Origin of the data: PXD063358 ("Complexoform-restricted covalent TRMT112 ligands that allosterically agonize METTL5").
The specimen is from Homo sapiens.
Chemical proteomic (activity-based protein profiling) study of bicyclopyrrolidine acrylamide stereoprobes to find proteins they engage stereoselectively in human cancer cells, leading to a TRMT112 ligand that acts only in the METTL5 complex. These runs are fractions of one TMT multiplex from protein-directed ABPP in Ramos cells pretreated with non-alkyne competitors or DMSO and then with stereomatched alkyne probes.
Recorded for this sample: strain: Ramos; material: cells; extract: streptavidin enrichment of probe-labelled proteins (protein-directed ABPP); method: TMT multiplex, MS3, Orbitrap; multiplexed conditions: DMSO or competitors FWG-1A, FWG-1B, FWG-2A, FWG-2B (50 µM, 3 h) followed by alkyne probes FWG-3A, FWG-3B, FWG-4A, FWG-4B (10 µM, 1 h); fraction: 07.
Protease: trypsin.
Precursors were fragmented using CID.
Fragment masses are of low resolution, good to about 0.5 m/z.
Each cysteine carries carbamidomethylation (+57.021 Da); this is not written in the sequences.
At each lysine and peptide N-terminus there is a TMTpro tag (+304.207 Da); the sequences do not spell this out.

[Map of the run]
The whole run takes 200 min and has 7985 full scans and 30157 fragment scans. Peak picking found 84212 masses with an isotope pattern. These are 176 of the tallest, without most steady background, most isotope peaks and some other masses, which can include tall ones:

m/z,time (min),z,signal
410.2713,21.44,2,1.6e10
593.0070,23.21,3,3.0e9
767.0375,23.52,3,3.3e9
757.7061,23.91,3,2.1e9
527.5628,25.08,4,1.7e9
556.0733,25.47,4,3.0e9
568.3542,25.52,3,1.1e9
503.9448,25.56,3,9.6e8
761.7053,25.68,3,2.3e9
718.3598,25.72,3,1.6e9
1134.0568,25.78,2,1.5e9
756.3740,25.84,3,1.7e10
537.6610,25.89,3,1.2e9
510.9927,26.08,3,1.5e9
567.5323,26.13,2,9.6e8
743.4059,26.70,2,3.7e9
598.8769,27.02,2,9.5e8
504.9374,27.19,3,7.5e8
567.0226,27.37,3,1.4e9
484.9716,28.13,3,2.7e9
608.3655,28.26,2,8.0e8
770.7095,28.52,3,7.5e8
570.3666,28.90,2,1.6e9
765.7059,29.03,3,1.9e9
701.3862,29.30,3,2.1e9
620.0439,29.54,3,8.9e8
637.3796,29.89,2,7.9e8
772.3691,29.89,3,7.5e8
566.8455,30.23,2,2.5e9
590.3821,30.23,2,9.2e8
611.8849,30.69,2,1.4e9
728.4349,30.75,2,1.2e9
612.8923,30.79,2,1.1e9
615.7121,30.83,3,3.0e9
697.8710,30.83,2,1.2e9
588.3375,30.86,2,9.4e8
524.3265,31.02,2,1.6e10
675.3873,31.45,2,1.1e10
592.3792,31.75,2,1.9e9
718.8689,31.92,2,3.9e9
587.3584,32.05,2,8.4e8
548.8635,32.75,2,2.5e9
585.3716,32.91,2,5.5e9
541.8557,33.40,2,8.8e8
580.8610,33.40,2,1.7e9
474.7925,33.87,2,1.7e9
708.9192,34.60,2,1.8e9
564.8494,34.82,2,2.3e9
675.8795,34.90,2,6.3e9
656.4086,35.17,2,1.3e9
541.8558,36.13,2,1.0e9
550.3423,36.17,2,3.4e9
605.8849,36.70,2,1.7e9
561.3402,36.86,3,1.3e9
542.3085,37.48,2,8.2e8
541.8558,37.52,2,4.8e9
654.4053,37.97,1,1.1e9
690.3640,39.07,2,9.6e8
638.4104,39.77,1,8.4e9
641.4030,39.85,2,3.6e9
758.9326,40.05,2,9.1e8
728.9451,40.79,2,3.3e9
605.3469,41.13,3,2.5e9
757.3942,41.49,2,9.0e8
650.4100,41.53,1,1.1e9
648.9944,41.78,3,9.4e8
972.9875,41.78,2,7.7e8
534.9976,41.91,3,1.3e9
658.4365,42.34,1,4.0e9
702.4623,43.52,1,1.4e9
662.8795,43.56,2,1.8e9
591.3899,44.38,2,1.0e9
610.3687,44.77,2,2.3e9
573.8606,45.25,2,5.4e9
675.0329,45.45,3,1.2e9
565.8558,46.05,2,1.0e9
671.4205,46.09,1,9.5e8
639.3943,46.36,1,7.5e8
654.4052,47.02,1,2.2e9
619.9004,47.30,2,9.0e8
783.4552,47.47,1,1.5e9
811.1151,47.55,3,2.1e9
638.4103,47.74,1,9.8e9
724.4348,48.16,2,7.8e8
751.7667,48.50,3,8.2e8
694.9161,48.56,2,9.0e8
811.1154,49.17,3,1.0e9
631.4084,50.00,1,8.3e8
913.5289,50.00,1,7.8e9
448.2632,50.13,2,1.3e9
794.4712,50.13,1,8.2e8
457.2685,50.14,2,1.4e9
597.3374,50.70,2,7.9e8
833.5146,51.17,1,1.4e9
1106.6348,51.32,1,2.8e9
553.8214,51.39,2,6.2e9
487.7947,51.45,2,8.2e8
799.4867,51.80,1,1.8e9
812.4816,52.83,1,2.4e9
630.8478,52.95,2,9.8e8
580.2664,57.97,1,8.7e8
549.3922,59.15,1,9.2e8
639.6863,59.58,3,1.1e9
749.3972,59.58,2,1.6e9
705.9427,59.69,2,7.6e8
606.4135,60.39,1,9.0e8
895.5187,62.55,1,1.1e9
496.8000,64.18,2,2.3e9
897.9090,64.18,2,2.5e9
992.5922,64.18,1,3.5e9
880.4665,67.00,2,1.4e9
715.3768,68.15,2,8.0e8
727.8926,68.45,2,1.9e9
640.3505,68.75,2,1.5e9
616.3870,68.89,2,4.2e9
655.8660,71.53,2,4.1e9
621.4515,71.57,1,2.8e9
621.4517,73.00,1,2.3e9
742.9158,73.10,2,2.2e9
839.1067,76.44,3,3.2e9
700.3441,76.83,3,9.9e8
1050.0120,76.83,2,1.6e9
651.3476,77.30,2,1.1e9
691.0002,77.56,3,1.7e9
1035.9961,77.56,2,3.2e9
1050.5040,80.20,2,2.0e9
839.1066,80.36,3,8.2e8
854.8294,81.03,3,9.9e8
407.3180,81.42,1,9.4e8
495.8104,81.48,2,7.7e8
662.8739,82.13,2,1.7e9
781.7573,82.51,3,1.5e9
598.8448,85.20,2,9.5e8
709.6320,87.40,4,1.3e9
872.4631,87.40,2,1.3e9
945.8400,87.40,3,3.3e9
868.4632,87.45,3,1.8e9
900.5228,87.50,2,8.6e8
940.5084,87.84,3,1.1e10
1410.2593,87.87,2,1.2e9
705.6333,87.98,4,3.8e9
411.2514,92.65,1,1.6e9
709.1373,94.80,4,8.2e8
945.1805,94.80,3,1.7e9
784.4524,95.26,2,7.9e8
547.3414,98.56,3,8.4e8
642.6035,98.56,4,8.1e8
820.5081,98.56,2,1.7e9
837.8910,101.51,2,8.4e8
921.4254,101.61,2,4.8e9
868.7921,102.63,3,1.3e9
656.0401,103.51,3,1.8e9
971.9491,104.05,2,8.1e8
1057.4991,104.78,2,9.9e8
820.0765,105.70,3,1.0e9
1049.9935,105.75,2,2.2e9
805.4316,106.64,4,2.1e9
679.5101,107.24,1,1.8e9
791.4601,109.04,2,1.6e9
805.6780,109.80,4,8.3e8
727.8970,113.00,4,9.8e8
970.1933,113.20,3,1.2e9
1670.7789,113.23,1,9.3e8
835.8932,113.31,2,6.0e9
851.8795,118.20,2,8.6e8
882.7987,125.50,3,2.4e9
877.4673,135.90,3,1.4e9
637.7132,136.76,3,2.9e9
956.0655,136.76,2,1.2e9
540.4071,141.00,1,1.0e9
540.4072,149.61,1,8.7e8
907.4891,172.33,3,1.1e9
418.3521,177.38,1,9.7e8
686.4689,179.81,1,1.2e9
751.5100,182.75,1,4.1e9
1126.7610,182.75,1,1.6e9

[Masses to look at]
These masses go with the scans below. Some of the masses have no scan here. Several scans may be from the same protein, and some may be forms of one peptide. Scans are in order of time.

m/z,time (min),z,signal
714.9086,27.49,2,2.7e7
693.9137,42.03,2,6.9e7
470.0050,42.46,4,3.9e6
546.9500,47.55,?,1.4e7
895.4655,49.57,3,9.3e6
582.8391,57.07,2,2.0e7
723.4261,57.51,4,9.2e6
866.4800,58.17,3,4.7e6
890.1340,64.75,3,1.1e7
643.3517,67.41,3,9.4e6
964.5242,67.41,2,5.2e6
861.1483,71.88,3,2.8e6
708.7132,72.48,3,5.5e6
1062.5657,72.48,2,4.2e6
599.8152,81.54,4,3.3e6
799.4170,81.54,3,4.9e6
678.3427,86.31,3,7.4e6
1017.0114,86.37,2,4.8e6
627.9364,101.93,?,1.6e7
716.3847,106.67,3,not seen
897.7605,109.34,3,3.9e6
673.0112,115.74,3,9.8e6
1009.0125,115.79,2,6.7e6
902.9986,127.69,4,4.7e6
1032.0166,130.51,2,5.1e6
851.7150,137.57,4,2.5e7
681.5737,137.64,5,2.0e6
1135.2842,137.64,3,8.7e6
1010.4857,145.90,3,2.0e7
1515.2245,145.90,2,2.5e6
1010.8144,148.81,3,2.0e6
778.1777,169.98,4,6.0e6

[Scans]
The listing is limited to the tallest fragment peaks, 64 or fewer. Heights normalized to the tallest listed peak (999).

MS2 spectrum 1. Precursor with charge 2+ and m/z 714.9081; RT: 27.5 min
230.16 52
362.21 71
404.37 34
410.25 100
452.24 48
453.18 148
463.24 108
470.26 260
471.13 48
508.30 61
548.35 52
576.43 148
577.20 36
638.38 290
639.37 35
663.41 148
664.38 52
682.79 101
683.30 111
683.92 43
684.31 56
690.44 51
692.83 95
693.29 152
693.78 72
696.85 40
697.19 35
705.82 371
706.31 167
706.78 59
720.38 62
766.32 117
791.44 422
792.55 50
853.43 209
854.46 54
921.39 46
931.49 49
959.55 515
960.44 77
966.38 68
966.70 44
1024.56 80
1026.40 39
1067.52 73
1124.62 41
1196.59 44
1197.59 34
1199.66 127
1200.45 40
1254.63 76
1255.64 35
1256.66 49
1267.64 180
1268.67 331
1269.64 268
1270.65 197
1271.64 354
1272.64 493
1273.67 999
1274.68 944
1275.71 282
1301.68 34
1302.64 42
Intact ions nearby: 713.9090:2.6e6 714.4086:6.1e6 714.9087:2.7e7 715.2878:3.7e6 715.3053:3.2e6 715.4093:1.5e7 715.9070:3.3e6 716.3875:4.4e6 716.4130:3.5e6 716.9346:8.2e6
Fragment ions:
* 470.26 = y4
* 638.38 = y6 +PA
* 766.32 = y8 +GA
* 853.43 = y9 +S
* 1067.52 = y11 +TL
* 362.21 = b1 +G
* 463.24 = b2 +T
* 576.43 = b3 +L
* 663.41 = b4 +S
* 720.38 = b5 +G
* 791.44 = b6 +A
* 959.55 = b8 +PA
* 1254.63 = b11 +PPT
* 452.24 = y4-H2O
* 453.18 = y4-NH3
* 548.35 = a3
* 705.82 = precursor-H2O^2
* 471.13 = y4+i
* 639.37 = y6+i
* 664.38 = b4+i
* 792.55 = b6+i
* 854.46 = y9+i
* 960.44 = b8+i
* 1255.64 = b11+i
Hits:
- GTLSGAPAPPTR: firm, 99%

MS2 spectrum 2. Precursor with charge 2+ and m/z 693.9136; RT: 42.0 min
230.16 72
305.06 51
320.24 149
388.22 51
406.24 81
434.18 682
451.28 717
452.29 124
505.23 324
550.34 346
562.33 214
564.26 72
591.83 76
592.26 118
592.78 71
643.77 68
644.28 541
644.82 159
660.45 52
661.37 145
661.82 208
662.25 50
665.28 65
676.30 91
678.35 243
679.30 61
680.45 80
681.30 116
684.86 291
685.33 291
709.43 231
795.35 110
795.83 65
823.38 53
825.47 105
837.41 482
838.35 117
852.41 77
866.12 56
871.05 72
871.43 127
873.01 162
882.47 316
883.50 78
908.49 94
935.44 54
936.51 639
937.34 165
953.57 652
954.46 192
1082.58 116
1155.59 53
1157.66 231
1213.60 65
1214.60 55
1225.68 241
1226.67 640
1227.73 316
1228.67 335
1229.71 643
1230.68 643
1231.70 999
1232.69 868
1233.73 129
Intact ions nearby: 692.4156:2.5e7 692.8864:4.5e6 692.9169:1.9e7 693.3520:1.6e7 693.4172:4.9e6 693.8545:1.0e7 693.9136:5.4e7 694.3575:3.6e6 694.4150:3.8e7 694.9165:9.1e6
Fragment ions:
* 451.28 = y1 +K
* 550.34 = y2 +V
* 678.35 = y3 +Q
* 825.47 = y4 +F
* 882.47 = y5 +G
* 953.57 = y6 +A
* 434.18 = b1 +E
* 505.23 = b2 +A
* 562.33 = b3 +G
* 709.43 = b4 +F
* 837.41 = b5 +Q
* 936.51 = b6 +V
* 660.45 = y3-H2O
* 661.37 = y3-NH3
* 935.44 = y6-H2O
* 406.24 = a1
* 681.30 = a4
* 908.49 = a6
* 684.86 = precursor-H2O^2
* 452.29 = y1+i
* 679.30 = y3+i
* 838.35 = b5+i
* 883.50 = y5+i
* 937.34 = b6+i
* 954.46 = y6+i
Hits:
- EAGFQVK: firm, 99%

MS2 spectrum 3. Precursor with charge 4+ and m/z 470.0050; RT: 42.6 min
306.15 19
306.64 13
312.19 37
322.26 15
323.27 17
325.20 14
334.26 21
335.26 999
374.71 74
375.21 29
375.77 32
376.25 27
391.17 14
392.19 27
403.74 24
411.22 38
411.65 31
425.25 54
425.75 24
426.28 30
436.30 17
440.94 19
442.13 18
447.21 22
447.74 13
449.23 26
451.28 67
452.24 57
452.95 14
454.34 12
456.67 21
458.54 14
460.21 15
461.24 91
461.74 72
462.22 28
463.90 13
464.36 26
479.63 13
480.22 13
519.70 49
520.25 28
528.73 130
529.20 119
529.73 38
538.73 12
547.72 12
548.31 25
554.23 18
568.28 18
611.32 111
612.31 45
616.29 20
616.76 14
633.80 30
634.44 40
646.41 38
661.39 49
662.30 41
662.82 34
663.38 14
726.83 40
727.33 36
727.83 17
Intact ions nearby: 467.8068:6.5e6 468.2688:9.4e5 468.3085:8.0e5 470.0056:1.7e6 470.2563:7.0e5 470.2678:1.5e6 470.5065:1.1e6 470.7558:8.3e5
Fragment ions:
* 312.19 = y2 +HR
* 425.25 = y3 +L
* 611.32 = y5 +GE
* 646.41 = b3 +MPL
* 528.73 = b7^2
* 612.31 = y5+i
Hits:
- MPLHEGSPLGELHR: firm, 99%

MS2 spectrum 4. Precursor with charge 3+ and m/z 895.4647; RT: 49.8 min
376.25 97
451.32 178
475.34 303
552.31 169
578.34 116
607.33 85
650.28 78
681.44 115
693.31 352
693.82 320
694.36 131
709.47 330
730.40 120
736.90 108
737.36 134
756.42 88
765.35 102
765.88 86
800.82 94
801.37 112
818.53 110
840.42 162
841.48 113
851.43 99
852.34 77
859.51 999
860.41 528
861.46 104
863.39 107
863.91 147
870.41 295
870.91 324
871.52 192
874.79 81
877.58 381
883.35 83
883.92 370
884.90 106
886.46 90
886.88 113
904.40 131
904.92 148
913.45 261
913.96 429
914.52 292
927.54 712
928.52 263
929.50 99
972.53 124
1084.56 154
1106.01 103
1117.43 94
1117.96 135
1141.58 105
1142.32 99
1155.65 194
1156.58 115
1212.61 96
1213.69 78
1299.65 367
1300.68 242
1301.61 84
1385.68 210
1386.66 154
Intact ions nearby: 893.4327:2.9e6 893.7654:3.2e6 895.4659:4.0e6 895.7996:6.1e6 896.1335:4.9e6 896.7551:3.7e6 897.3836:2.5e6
Fragment ions:
* 451.32 = y1 +K
* 552.31 = y2 +T
* 840.42 = y4 +CQ
* 927.54 = y5 +S
* 1141.58 = y7 +TL
* 1385.68 = y9 +PM[Oxidation]
* 693.31 = y9^2
* 737.36 = y10^2 +S
* 765.35 = y11^2 +G
* 801.37 = y12^2 +A
* 913.45 = y14^2 +PQ
* 1106.01 = y18^2
* 376.25 = b1 +A
* 475.34 = b2 +V
* 730.40 = b5 +PSA
* 859.51 = b6 +E
* 1084.56 = b8 +PQ
* 1155.65 = b9 +A
* 1212.61 = b10 +G
* 607.33 = b10^2
* 1299.65 = b11 +S
* 650.28 = b11^2
* 1117.43 = b19^2
* 870.41 = b15-H2O^2
* 860.41 = b6+i
* 928.52 = y5+i
* 1156.58 = b9+i
* 1213.69 = b10+i
* 1300.68 = b11+i
* 1386.66 = y9+i
Hits:
- AVPSAEPQAGSPM[Oxidation]TLSCQTK: firm, 99%

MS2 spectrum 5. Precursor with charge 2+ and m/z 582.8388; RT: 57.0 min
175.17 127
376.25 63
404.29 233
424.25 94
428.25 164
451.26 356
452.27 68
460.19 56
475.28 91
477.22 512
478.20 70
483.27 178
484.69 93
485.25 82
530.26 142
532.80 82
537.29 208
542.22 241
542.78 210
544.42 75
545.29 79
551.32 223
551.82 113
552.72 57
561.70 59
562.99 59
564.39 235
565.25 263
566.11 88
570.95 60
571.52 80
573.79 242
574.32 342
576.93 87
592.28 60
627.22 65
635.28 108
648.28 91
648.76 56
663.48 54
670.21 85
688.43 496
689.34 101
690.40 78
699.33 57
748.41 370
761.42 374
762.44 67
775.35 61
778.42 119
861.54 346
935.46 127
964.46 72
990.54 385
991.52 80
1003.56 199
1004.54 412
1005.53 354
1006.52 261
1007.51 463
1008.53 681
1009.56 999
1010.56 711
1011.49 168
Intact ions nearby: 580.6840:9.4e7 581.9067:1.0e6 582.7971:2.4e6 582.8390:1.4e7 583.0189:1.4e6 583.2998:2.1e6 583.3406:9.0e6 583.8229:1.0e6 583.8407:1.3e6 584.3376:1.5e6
Fragment ions:
* 175.17 = y1 +R
* 530.26 = y4 +LLE
* 761.42 = y6 +AC
* 404.29 = b1 +V
* 475.28 = b2 +A
* 635.28 = b3 +C
* 748.41 = b4 +L
* 861.54 = b5 +L
* 990.54 = b6 +E
* 376.25 = a1
* 574.32 = precursor-H2O^2
* 762.44 = y6+i
* 991.52 = b6+i
Hits:
- VACLLER: firm, 99%

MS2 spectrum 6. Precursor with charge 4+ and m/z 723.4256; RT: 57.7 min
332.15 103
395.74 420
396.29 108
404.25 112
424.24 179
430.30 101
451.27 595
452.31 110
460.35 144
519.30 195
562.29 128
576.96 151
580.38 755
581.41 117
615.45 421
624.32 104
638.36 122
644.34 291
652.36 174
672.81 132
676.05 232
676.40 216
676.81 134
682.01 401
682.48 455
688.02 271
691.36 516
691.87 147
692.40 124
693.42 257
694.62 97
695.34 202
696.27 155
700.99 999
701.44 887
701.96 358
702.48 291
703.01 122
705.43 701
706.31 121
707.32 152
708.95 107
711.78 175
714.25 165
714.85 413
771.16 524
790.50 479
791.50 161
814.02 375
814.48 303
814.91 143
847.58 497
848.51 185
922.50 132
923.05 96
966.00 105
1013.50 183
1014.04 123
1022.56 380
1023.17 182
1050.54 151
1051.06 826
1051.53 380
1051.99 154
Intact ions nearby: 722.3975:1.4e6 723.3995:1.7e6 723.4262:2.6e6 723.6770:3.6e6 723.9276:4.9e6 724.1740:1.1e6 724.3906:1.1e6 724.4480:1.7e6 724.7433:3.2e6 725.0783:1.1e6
Fragment ions:
* 451.27 = y1 +K
* 580.38 = y2 +E
* 693.42 = y3 +L
* 790.50 = y4 +P
* 395.74 = y4^2
* 847.58 = y5 +G
* 424.24 = y5^2
* 682.01 = y10^2
* 922.50 = b8^2
* 615.45 = b8^3
* 966.00 = b9^2 +S
* 1022.56 = b10^2 +L
* 1051.06 = b11^2 +G
* 701.44 = b11^3
* 771.16 = b13^3 +PL
* 814.48 = b14^3 +E
* 452.31 = y1+i
* 581.41 = y2+i
* 791.50 = y4+i
* 848.51 = y5+i
Hits:
- KKDDETVDSLGPLEK: firm, 99%

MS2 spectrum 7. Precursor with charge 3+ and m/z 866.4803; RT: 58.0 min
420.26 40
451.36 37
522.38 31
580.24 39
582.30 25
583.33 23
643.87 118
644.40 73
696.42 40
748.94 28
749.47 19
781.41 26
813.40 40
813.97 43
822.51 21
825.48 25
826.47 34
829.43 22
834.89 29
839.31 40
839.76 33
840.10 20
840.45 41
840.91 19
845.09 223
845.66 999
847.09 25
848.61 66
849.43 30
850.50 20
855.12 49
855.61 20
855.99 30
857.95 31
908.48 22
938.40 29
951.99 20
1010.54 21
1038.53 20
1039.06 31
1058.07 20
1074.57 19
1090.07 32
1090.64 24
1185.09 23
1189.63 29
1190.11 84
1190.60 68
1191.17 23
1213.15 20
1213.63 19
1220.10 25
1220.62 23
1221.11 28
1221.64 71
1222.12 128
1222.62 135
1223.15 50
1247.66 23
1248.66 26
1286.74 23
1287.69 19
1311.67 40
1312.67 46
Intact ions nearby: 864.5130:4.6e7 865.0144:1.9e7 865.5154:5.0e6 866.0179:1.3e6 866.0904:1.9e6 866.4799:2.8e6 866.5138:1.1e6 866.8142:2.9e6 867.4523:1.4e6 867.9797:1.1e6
Fragment ions:
* 451.36 = y1 +K
* 522.38 = y2 +A
* 825.48 = y5 +SSE
* 1311.67 = y9
* 420.26 = b1 +D
* 696.42 = b3 +YI
* 1286.74 = b6 +SAK
* 643.87 = b6^2
* 748.94 = b8^2 +PL
* 1038.53 = b13^2
* 1287.69 = b6+i
Hits:
- DYISAKPLEM[Oxidation]SSEAK: good, 90%

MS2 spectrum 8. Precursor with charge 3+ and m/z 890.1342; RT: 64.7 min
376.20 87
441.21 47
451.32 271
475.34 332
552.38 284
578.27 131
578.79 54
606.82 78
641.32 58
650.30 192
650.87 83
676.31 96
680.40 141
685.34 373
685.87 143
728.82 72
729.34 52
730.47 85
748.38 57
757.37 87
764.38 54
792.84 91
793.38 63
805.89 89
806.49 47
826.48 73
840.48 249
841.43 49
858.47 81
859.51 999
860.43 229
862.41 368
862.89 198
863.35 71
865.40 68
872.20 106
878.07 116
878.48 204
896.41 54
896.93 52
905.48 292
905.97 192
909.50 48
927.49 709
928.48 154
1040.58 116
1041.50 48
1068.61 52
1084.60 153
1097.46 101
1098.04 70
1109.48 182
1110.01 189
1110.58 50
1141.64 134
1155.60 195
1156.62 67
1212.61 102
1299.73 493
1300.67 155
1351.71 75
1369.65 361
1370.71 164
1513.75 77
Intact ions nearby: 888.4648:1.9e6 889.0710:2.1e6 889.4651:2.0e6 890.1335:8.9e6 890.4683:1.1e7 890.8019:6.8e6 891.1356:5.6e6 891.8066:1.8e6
Against scan 4, this peptide measures about 15.99 Da lighter. Shared peaks include scan 4's b10, b11, b11^2, y1, y2, y4, y5 and y7. Moved by the same mass, divided by the ion's charge: scan 4's y9 to 1369.65, y9^2 to 685.34, y11^2 to 757.37, y14^2 to 905.48.
Fragment ions:
* 451.32 = y1 +K
* 552.38 = y2 +T
* 680.40 = y3 +Q
* 840.48 = y4 +C
* 927.49 = y5 +S
* 1040.58 = y6 +L
* 1141.64 = y7 +T
* 1369.65 = y9 +PM
* 685.34 = y9^2
* 728.82 = y10^2 +S
* 1513.75 = y11 +G
* 757.37 = y11^2
* 792.84 = y12^2 +A
* 905.48 = y14^2 +PQ
* 1097.46 = y18^2
* 376.20 = b1 +A
* 475.34 = b2 +V
* 730.47 = b5 +PSA
* 859.51 = b6 +E
* 1084.60 = b8 +PQ
* 1155.60 = b9 +A
* 1212.61 = b10 +G
* 606.82 = b10^2
* 1299.73 = b11 +S
* 650.30 = b11^2
* 764.38 = b13^2 +PM
* 1110.01 = b19^2
* 909.50 = y5-H2O
* 1351.71 = y9-H2O
* 748.38 = y11-H2O^2
* 896.41 = y14-H2O^2
* 805.89 = b14-H2O^2
* 862.41 = b15-H2O^2
* 860.43 = b6+i
* 928.48 = y5+i
* 1041.50 = y6+i
* 1156.62 = b9+i
* 1300.67 = b11+i
* 1370.71 = y9+i
Hits:
- AVPSAEPQAGSPMTLSCQTK: firm, 99%

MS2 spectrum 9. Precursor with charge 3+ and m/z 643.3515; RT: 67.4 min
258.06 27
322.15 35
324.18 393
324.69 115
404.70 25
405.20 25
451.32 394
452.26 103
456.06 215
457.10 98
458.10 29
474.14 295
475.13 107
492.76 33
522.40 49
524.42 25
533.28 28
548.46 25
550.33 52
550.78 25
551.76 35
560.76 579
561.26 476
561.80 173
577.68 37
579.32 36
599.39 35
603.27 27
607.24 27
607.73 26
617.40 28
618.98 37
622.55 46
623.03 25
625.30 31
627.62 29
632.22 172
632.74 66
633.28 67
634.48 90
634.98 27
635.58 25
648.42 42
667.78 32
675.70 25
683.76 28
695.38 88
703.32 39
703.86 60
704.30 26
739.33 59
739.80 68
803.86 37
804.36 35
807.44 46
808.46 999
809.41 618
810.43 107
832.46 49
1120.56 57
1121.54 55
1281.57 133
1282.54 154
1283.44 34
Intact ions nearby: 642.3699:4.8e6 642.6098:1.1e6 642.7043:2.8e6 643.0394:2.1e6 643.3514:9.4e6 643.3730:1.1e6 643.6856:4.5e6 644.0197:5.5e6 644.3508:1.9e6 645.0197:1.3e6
Fragment ions:
* 451.32 = y1 +K
* 550.33 = y2 +V
* 324.18 = y3^2 +P
* 1120.56 = y7
* 560.76 = y7^2
* 617.40 = y8^2 +I
* 695.38 = b3 +ENF
* 808.46 = b4 +I
* 1281.57 = b8
* 632.22 = b8-H2O^2
* 452.26 = y1+i
* 809.41 = b4+i
Hits:
- ENFIPCSEPVK: firm, 98%

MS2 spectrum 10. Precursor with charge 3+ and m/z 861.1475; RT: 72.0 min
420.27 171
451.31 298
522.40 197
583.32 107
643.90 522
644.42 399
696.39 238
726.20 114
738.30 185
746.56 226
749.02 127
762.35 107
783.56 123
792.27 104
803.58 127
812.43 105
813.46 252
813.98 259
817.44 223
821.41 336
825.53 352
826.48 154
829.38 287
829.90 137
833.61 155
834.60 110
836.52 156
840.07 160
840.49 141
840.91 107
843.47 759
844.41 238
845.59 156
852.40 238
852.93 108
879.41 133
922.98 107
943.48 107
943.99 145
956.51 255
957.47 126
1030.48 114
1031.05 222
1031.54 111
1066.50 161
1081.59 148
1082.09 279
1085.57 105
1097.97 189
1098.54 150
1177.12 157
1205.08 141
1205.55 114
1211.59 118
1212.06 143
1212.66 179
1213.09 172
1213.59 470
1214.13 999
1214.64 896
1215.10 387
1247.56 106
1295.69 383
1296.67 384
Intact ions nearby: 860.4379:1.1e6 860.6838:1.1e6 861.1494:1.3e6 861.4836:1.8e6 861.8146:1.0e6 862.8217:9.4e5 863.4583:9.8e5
Relative to scan 7, the neutral mass is about 16.00 Da lighter. Shared peaks include that scan's b1, b3, b6^2, b8^2, y1, y2 and y5. Moved by the same mass, divided by the ion's charge: that scan's b13^2 to 1030.48, y9 to 1295.69.
Fragment ions:
* 451.31 = y1 +K
* 522.40 = y2 +A
* 738.30 = y4 +SE
* 825.53 = y5 +S
* 956.51 = y6 +M
* 1085.57 = y7 +E
* 1295.69 = y9 +PL
* 943.99 = y12^2 +SAK
* 1082.09 = y14^2 +YI
* 420.27 = b1 +D
* 583.32 = b2 +Y
* 696.39 = b3 +I
* 783.56 = b4 +S
* 643.90 = b6^2 +AK
* 749.02 = b8^2 +PL
* 813.46 = b9^2 +E
* 922.98 = b11^2 +MS
* 1030.48 = b13^2 +SE
* 826.48 = y5+i
* 957.47 = y6+i
* 1296.67 = y9+i
Hits:
- DYISAKPLEMSSEAK: firm, 99%

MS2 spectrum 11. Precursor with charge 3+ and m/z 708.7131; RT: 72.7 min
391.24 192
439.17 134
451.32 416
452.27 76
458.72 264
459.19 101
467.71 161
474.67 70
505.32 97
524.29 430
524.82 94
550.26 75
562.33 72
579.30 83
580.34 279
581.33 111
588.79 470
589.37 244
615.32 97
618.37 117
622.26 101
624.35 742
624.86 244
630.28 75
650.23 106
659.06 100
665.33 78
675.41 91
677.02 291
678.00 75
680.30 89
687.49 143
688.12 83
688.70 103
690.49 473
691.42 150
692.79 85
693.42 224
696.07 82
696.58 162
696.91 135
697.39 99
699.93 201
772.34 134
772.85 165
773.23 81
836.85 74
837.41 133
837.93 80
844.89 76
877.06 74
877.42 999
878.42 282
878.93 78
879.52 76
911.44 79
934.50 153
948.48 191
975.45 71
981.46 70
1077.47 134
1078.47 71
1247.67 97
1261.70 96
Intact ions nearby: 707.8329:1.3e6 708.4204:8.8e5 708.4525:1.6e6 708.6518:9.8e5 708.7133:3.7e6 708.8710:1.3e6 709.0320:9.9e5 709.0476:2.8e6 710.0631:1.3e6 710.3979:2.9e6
Fragment ions:
* 693.42 = y6
* 877.42 = y8 +PS
* 439.17 = y8^2
* 948.48 = y9 +A
* 474.67 = y9^2
* 1077.47 = y10 +E
* 1261.70 = y12 +AI
* 618.37 = b3 +SLL
* 675.41 = b4 +G
* 934.50 = b7 +STA
* 524.29 = b8^2 +I
* 588.79 = b9^2 +E
* 1247.67 = b10 +A
* 624.35 = b10^2
* 975.45 = b17^2
* 615.32 = b10-H2O^2
* 505.32 = b2 or y4
* 878.42 = y8+i
* 1078.47 = y10+i
Hits:
- SLLGSTAIEAPSSTCVAR: firm, 99%

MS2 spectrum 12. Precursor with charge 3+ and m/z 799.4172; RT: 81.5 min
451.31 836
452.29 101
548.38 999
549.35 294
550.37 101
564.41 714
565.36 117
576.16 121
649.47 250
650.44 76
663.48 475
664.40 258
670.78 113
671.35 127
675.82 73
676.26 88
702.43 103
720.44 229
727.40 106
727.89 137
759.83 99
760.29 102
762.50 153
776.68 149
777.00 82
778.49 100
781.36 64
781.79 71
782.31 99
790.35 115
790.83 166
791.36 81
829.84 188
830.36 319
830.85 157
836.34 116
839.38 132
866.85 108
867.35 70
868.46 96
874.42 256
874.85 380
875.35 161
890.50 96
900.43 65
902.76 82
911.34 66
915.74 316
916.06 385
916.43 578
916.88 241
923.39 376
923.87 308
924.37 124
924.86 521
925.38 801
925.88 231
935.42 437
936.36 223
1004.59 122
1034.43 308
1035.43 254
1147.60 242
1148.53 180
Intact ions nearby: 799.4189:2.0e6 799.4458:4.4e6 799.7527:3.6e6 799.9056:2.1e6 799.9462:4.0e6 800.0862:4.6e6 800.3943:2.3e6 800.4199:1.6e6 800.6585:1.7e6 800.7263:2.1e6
Fragment ions:
* 451.31 = y1 +K
* 548.38 = y2 +P
* 649.47 = y3 +T
* 720.44 = y4 +A
* 866.85 = y13^2
* 900.43 = b5
* 759.83 = b10^2
* 839.38 = b12^2 +SA
* 874.85 = b13^2 +A
* 925.38 = b14^2 +T
* 702.43 = y4-H2O
* 452.29 = y1+i
* 650.44 = y3+i
Hits:
- IMDHVEESLCSAATPK: firm, 99%

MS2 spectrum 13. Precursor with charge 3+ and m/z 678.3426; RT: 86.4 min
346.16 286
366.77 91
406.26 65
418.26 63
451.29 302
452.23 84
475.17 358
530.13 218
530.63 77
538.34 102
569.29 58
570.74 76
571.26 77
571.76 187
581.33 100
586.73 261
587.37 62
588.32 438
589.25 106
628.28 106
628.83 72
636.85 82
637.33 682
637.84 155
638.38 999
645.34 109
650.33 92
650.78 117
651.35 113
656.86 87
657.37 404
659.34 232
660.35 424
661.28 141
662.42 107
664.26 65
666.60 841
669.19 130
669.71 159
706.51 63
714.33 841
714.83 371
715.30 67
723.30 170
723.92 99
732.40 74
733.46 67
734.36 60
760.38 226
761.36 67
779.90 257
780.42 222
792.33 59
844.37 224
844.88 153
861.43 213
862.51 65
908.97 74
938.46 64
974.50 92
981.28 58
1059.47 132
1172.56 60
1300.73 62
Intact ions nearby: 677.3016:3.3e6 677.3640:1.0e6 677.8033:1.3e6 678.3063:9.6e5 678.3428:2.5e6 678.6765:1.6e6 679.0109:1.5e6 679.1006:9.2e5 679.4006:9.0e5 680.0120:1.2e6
Fragment ions:
* 346.16 = y3 +GNR
* 475.17 = y4 +E
* 588.32 = y5 +L
* 659.34 = y6 +A
* 760.38 = y7 +T
* 861.43 = y8 +T
* 974.50 = y9 +L
* 581.33 = b2 +YL
* 1059.47 = b6
* 1172.56 = b7 +L
* 586.73 = b7^2
* 637.33 = b8^2 +T
* 723.30 = b10^2 +TA
* 779.90 = b11^2 +L
* 844.88 = b12^2 +E
* 571.26 = y5-NH3
* 628.28 = b8-H2O^2
* 714.33 = b10-H2O^2
* 589.25 = y5+i
* 761.36 = y7+i
* 862.51 = y8+i
Hits:
- YLTM[Oxidation]DDLTTALEGNR: firm, 99%

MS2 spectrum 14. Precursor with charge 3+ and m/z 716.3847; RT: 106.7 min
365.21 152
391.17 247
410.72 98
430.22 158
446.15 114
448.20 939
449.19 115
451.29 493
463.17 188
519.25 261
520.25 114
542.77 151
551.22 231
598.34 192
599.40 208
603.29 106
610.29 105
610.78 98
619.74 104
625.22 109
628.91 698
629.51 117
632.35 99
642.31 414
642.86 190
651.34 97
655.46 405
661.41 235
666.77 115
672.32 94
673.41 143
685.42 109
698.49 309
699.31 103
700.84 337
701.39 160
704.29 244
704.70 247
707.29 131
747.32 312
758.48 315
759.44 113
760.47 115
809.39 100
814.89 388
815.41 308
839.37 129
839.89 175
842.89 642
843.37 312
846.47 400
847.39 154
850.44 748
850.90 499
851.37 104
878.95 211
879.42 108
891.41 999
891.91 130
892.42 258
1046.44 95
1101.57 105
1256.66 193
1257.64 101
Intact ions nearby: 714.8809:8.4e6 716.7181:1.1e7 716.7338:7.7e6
Fragment ions:
* 391.17 = y3 +SER
* 448.20 = y4 +G
* 519.25 = y5 +A
* 632.35 = y6 +L
* 747.32 = y7 +D
* 846.47 = y8 +V
* 1046.44 = y10 +SL
* 1256.66 = y12 +PL
* 628.91 = y12^2
* 603.29 = b3 +GLQ
* 891.41 = b6 +CGA
* 1101.57 = b8 +PL
* 651.34 = b10^2 +SL
* 700.84 = b11^2 +V
* 758.48 = b12^2 +D
* 814.89 = b13^2 +L
* 850.44 = b14^2 +A
* 878.95 = b15^2 +G
* 430.22 = y4-H2O
* 642.31 = b10-H2O^2
* 449.19 = y4+i
* 520.25 = y5+i
* 847.39 = y8+i
* 1257.64 = y12+i
Hits:
- GLQCGAPLSLVDLAGSER: firm, 99%

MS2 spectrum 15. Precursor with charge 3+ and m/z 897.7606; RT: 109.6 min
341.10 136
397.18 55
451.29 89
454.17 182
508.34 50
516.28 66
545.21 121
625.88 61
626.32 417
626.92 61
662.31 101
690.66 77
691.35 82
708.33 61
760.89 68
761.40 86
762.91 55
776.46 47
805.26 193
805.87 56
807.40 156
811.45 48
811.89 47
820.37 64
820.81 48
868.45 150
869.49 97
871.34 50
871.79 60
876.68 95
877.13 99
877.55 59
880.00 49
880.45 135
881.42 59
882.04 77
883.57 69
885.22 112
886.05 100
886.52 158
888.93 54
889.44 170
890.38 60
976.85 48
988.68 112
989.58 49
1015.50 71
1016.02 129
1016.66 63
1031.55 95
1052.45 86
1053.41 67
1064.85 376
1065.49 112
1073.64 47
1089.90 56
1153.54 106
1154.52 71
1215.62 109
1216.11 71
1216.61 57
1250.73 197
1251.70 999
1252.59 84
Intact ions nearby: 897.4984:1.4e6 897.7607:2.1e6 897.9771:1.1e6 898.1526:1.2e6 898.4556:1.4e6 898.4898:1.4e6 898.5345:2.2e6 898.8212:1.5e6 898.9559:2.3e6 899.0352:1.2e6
Fragment ions:
* 662.31 = y5
* 889.44 = y7 +NL
* 1052.45 = y8 +Y
* 1153.54 = y9 +T
* 868.45 = b5
* 1031.55 = b6 +Y
* 820.37 = b12^2
* 1015.50 = b15^2 +YNL
* 871.34 = y7-H2O
* 760.89 = b11-H2O^2
* 811.45 = b12-H2O^2
* 869.49 = b5+i
* 890.38 = y7+i
* 1053.41 = y8+i
* 1154.52 = y9+i
Hits:
- YSSLIYFDSSATYNLDEENR: good, 90%

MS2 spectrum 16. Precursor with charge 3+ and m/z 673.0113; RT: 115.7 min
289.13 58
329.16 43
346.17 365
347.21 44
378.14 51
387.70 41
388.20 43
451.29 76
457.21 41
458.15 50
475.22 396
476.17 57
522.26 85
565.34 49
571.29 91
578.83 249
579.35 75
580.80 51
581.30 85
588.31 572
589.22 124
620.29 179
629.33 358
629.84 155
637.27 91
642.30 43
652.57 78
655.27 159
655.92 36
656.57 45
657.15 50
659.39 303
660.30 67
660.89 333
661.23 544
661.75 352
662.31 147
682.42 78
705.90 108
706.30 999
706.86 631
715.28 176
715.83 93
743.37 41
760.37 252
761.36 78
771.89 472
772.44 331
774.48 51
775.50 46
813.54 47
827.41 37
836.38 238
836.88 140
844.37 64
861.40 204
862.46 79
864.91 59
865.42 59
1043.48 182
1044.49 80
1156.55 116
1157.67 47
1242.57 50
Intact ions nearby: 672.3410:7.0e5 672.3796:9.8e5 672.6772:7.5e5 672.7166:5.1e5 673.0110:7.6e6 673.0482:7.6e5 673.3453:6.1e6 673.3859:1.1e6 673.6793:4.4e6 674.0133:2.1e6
Compared with scan 13, this peptide measures about 15.99 Da lighter. The peaks in common include scan 13's b2, y3, y4, y5, y6, y7 and y8. Shifted by that mass, divided by the ion's charge: that scan's b6 to 1043.48, b7 to 1156.55, b7^2 to 578.83, b8^2 to 629.33, b10^2 to 715.28.
Fragment ions:
* 289.13 = y2 +NR
* 346.17 = y3 +G
* 475.22 = y4 +E
* 588.31 = y5 +L
* 659.39 = y6 +A
* 760.37 = y7 +T
* 861.40 = y8 +T
* 581.30 = b2 +YL
* 682.42 = b3 +T
* 813.54 = b4 +M
* 1043.48 = b6 +DD
* 522.26 = b6^2
* 1156.55 = b7 +L
* 578.83 = b7^2
* 629.33 = b8^2 +T
* 715.28 = b10^2 +TA
* 771.89 = b11^2 +L
* 836.38 = b12^2 +E
* 864.91 = b13^2 +G
* 329.16 = y3-NH3
* 457.21 = y4-H2O
* 458.15 = y4-NH3
* 571.29 = y5-NH3
* 642.30 = y6-NH3
* 743.37 = y7-NH3
* 844.37 = y8-NH3
* 620.29 = b8-H2O^2
* 706.30 = b10-H2O^2
* 827.41 = b12-H2O^2
* 476.17 = y4+i
* 589.22 = y5+i
* 660.30 = y6+i
* 761.36 = y7+i
* 862.46 = y8+i
* 1044.49 = b6+i
* 1157.67 = b7+i
Hits:
- YLTMDDLTTALEGNR: firm, 99%

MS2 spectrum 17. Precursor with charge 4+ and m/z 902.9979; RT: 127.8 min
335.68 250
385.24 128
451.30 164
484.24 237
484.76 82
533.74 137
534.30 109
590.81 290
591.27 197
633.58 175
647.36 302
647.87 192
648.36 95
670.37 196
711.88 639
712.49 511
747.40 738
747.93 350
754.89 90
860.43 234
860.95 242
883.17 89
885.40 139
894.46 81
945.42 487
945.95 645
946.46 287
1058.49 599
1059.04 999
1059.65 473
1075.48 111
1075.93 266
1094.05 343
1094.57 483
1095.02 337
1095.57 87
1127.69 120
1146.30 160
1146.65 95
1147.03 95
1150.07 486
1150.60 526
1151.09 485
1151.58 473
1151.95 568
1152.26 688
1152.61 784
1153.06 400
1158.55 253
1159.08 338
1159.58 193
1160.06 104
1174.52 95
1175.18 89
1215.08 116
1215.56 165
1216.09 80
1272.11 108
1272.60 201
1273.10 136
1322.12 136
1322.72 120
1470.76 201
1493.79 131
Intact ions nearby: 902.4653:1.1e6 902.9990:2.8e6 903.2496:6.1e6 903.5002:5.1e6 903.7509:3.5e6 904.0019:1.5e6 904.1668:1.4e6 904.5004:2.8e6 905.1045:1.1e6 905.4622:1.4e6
Fragment ions:
* 385.24 = y3 +PLR
* 670.37 = y5 +RE
* 335.68 = y5^2
* 945.95 = y16^2
* 1059.04 = y18^2 +PE
* 1094.57 = y19^2 +A
* 1159.08 = y20^2 +E
* 1215.56 = y21^2 +L
* 1272.60 = y22^2 +N
* 1322.12 = y23^2 +V
* 533.74 = b4^2
* 590.81 = b5^2 +N
* 647.36 = b6^2 +L
* 711.88 = b7^2 +E
* 1493.79 = b8 +A
* 747.40 = b8^2
* 1470.76 = b21^2
* 1075.93 = b23^3 +RE
Hits:
- KTEVNLEAPEPGVEVIFYLSDREPLR: good, 90%

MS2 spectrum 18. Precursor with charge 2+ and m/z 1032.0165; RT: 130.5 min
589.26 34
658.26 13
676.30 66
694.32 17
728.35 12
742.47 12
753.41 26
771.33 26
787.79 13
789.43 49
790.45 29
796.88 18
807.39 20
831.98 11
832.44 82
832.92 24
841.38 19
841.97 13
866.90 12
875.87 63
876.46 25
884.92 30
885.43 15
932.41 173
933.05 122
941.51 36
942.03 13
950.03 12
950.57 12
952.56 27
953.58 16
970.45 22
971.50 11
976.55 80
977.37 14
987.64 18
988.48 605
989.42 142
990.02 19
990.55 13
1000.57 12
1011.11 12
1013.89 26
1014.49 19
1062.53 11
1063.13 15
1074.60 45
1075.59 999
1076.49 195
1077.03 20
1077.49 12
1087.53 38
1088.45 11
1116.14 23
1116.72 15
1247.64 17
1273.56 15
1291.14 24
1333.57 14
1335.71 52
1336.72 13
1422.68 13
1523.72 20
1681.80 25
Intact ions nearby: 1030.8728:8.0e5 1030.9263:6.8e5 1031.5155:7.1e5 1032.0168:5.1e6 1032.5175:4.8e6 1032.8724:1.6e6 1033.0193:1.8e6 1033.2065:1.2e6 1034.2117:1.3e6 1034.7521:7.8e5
Fragment ions:
* 988.48 = y9
* 1087.53 = y10 +V
* 790.45 = b4
* 976.55 = b5 +W
* 1075.59 = b6 +V
* 1335.71 = b8 +PY
* 1523.72 = b10 +ST
* 1681.80 = b12 +SA
* 970.45 = y9-H2O
* 971.50 = y9-H2O+i
* 977.37 = b5+i
* 989.42 = y9+i
* 1076.49 = b6+i
* 1088.45 = y10+i
* 1336.72 = b8+i
Hits:
- LDQEWVPYSTSASLY: firm, 99%

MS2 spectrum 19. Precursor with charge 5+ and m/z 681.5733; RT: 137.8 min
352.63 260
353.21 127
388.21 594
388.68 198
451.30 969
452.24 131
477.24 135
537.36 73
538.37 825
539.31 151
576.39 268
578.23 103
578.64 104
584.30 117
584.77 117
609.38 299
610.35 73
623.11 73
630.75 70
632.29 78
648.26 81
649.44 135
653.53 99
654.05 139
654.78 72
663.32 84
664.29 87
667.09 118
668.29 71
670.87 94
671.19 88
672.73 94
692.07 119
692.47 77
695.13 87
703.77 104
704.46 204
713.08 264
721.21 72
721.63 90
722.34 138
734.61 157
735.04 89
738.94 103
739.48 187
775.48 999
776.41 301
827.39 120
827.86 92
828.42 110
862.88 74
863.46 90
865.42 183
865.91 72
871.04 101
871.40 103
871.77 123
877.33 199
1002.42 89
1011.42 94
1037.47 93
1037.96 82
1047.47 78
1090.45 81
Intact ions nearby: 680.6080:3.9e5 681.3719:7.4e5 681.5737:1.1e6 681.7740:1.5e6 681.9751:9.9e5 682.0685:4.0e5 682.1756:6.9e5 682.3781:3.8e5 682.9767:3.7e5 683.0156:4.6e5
Fragment ions:
* 451.30 = y1 +K
* 538.37 = y2 +S
* 609.38 = y3 +A
* 722.34 = y4 +L
* 863.46 = y14^2
* 477.24 = b2 +AT
* 576.39 = b3 +V
* 704.46 = b4 +Q
* 775.48 = b5 +A
* 388.21 = b5^2
* 452.24 = y1+i
* 539.31 = y2+i
* 610.35 = y3+i
* 776.41 = b5+i
Hits:
- ATVQAPGPPGLLDGTADDATTVDTLLASK: good, 90%

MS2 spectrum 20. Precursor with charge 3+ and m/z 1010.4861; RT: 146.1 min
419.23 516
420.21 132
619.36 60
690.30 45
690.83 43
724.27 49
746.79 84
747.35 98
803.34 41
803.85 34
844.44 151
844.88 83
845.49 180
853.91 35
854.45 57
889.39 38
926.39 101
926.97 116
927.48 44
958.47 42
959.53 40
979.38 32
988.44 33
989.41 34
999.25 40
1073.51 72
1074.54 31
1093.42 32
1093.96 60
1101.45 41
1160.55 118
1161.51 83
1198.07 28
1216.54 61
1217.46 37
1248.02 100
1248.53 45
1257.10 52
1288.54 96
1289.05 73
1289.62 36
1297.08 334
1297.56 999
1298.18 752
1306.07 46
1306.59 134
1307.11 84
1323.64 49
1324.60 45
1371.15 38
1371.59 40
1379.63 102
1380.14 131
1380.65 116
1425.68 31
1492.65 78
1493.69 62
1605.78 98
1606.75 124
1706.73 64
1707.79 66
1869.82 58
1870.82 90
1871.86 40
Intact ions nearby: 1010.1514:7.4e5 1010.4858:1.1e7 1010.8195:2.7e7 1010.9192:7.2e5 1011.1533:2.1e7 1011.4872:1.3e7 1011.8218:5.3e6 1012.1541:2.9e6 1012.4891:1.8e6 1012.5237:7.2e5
Fragment ions:
* 419.23 = y3 +FPR
* 619.36 = y5 +TV
* 747.35 = y6 +Q
* 844.44 = y7 +P
* 958.47 = y8 +N
* 1073.51 = y9 +D
* 1160.55 = y10 +S
* 1323.64 = y11 +Y
* 1101.45 = b7
* 1216.54 = b8 +D
* 1379.63 = b9 +Y
* 1492.65 = b10 +L
* 746.79 = b10^2
* 1605.78 = b11 +L
* 803.34 = b11^2
* 1706.73 = b12 +T
* 853.91 = b12^2
* 1869.82 = b13 +Y
* 1093.42 = b16^2 +SDN
* 1306.07 = b20^2
* 1380.14 = b21^2 +F
* 844.88 = b12-H2O^2
* 1297.56 = b20-H2O^2
* 926.39 = b13-H2O^2 or a6
* 1248.02 = b19-H2O^2 or b19-NH3^2
* 420.21 = y3+i
* 1074.54 = y9+i
* 1161.51 = y10+i
* 1217.46 = b8+i
* 1324.60 = y11+i
* 1493.69 = b10+i
* 1707.79 = b12+i
Hits:
- SFDENGFDYLLTYSDNPQTVFPR: firm, 99%

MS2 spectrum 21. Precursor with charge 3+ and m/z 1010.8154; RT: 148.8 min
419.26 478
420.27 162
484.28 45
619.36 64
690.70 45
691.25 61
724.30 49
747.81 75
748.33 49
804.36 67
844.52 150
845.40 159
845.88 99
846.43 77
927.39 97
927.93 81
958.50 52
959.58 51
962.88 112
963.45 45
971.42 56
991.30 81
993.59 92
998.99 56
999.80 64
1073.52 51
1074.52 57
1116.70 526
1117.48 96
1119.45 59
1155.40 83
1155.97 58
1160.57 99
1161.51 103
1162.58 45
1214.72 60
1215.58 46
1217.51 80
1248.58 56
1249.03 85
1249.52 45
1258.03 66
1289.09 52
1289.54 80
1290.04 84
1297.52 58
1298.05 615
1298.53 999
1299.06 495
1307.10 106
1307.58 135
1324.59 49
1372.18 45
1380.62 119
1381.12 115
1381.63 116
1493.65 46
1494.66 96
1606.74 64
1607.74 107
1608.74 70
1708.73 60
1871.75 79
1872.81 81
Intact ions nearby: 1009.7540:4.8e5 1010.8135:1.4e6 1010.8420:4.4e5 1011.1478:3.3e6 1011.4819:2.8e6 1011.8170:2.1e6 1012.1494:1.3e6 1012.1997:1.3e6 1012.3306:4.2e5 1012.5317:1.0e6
Against scan 20, this peptide measures about 0.99 Da heavier. Recurring here: that scan's y3, y5, y7, y8, y9 and y10.
Fragment ions:
* 419.26 = y3 +FPR
* 619.36 = y5 +TV
* 844.52 = y7 +PQ
* 958.50 = y8 +N
* 1073.52 = y9 +D
* 1160.57 = y10 +S
* 1217.51 = b8
* 1380.62 = b9 +Y
* 1493.65 = b10 +L
* 1606.74 = b11 +L
* 1307.10 = b20^2
* 845.40 = b12-H2O^2
* 1298.05 = b20-H2O^2
* 1074.52 = a7
* 420.27 = y3+i
Hits:
- SFDEN[Deamidated]GFDYLLTYSDNPQTVFPR: fair, 80%

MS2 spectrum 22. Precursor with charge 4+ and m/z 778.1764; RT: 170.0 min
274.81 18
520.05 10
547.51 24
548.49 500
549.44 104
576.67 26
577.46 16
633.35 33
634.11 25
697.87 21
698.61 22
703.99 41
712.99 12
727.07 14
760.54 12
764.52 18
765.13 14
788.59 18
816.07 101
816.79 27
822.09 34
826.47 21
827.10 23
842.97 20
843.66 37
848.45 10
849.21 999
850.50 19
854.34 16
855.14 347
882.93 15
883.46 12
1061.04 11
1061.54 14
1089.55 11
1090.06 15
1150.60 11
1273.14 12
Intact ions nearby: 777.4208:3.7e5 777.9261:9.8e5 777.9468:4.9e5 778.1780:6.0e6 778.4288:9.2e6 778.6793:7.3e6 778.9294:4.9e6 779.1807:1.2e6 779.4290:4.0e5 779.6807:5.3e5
Fragment ions:
* 633.35 = b10^2
* 697.87 = b11^2 +E
* 826.47 = b13^2 +QE
* 548.49 = y2 or a3
Hits:
- ASLDSM[Oxidation]LGGLEQELQDLGIATVPK: tentative, 60%

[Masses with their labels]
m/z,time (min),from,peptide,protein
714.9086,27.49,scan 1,GTLSGAPAPPTR,KIFC1
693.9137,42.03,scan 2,EAGFQVK,FCRLA
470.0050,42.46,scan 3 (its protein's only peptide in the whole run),MPLHEGSPLGELHR,LSM11 (rests on one peptide)
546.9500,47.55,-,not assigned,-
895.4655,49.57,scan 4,AVPSAEPQAGSPM[Oxidation]TLSCQTK,FCRLA
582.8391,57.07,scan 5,VACLLER,BRAT1
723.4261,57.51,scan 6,KKDDETVDSLGPLEK,CDC23
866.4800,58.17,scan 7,DYISAKPLEM[Oxidation]SSEAK,STARD7
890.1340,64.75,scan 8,AVPSAEPQAGSPMTLSCQTK,FCRLA
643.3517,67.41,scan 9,ENFIPCSEPVK,HJURP
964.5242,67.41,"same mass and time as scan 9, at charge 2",ENFIPCSEPVK,HJURP
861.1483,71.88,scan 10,DYISAKPLEMSSEAK,STARD7
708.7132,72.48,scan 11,SLLGSTAIEAPSSTCVAR,HJURP
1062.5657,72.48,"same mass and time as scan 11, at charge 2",SLLGSTAIEAPSSTCVAR,HJURP
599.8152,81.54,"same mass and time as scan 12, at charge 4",IMDHVEESLCSAATPK,BRAT1
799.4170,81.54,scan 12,IMDHVEESLCSAATPK,BRAT1
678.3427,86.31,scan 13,YLTM[Oxidation]DDLTTALEGNR,BCAT1
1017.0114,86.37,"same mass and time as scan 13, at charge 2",YLTM[Oxidation]DDLTTALEGNR,BCAT1
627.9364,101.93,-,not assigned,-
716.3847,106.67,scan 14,GLQCGAPLSLVDLAGSER,KIFC1
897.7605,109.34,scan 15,YSSLIYFDSSATYNLDEENR,HJURP
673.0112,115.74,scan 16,YLTMDDLTTALEGNR,BCAT1
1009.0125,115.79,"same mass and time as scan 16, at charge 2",YLTMDDLTTALEGNR,BCAT1
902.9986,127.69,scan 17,KTEVNLEAPEPGVEVIFYLSDREPLR,JAK1
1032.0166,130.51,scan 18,LDQEWVPYSTSASLY,BCAT1
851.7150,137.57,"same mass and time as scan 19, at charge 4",ATVQAPGPPGLLDGTADDATTVDTLLASK,BRAT1
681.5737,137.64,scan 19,ATVQAPGPPGLLDGTADDATTVDTLLASK,BRAT1
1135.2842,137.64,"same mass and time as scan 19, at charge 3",ATVQAPGPPGLLDGTADDATTVDTLLASK,BRAT1
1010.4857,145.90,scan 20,SFDENGFDYLLTYSDNPQTVFPR,STARD7
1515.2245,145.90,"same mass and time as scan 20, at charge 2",SFDENGFDYLLTYSDNPQTVFPR,STARD7
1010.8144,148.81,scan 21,SFDEN[Deamidated]GFDYLLTYSDNPQTVFPR (uncertain),"STARD7, if the peptide is right"
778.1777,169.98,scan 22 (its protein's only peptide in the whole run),ASLDSM[Oxidation]LGGLEQELQDLGIATVPK (uncertain),"LPXN, if the peptide is right (rests on one peptide)"

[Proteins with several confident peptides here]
- Scans 1 and 14: 2 peptides of Kinesin-like protein KIFC1 (KIFC1, Q9BW19). These scans cover residues 358-369 and 554-571 of its 673 residues.
- Scans 2, 4 and 8: 2 peptides of Fc receptor-like A (FCRLA, Q7L513). These scans cover residues 57-63 and 176-195 of its 359 residues.
- Scans 5, 12 and 19: 3 peptides of Integrator complex assembly factor BRAT1 (BRAT1, Q6PJG6). These scans cover residues 198-213, 244-250 and 330-358 of its 821 residues.
- Scans 7, 10 and 20: 2 peptides of StAR-related lipid transfer protein 7, mitochondrial (STARD7, Q9NQZ5). These scans cover residues 278-300 and 334-348 of its 370 residues. Scan 21 may belong here too.
- Scans 9, 11 and 15: 3 peptides of Holliday junction recognition protein (HJURP, Q8NCD3). These scans cover residues 322-332, 384-403 and 649-666 of its 748 residues.
- Scans 13, 16 and 18: 2 peptides of Branched-chain-amino-acid aminotransferase, cytosolic (BCAT1, P54687). These scans cover residues 147-161 and 310-324 of its 386 residues.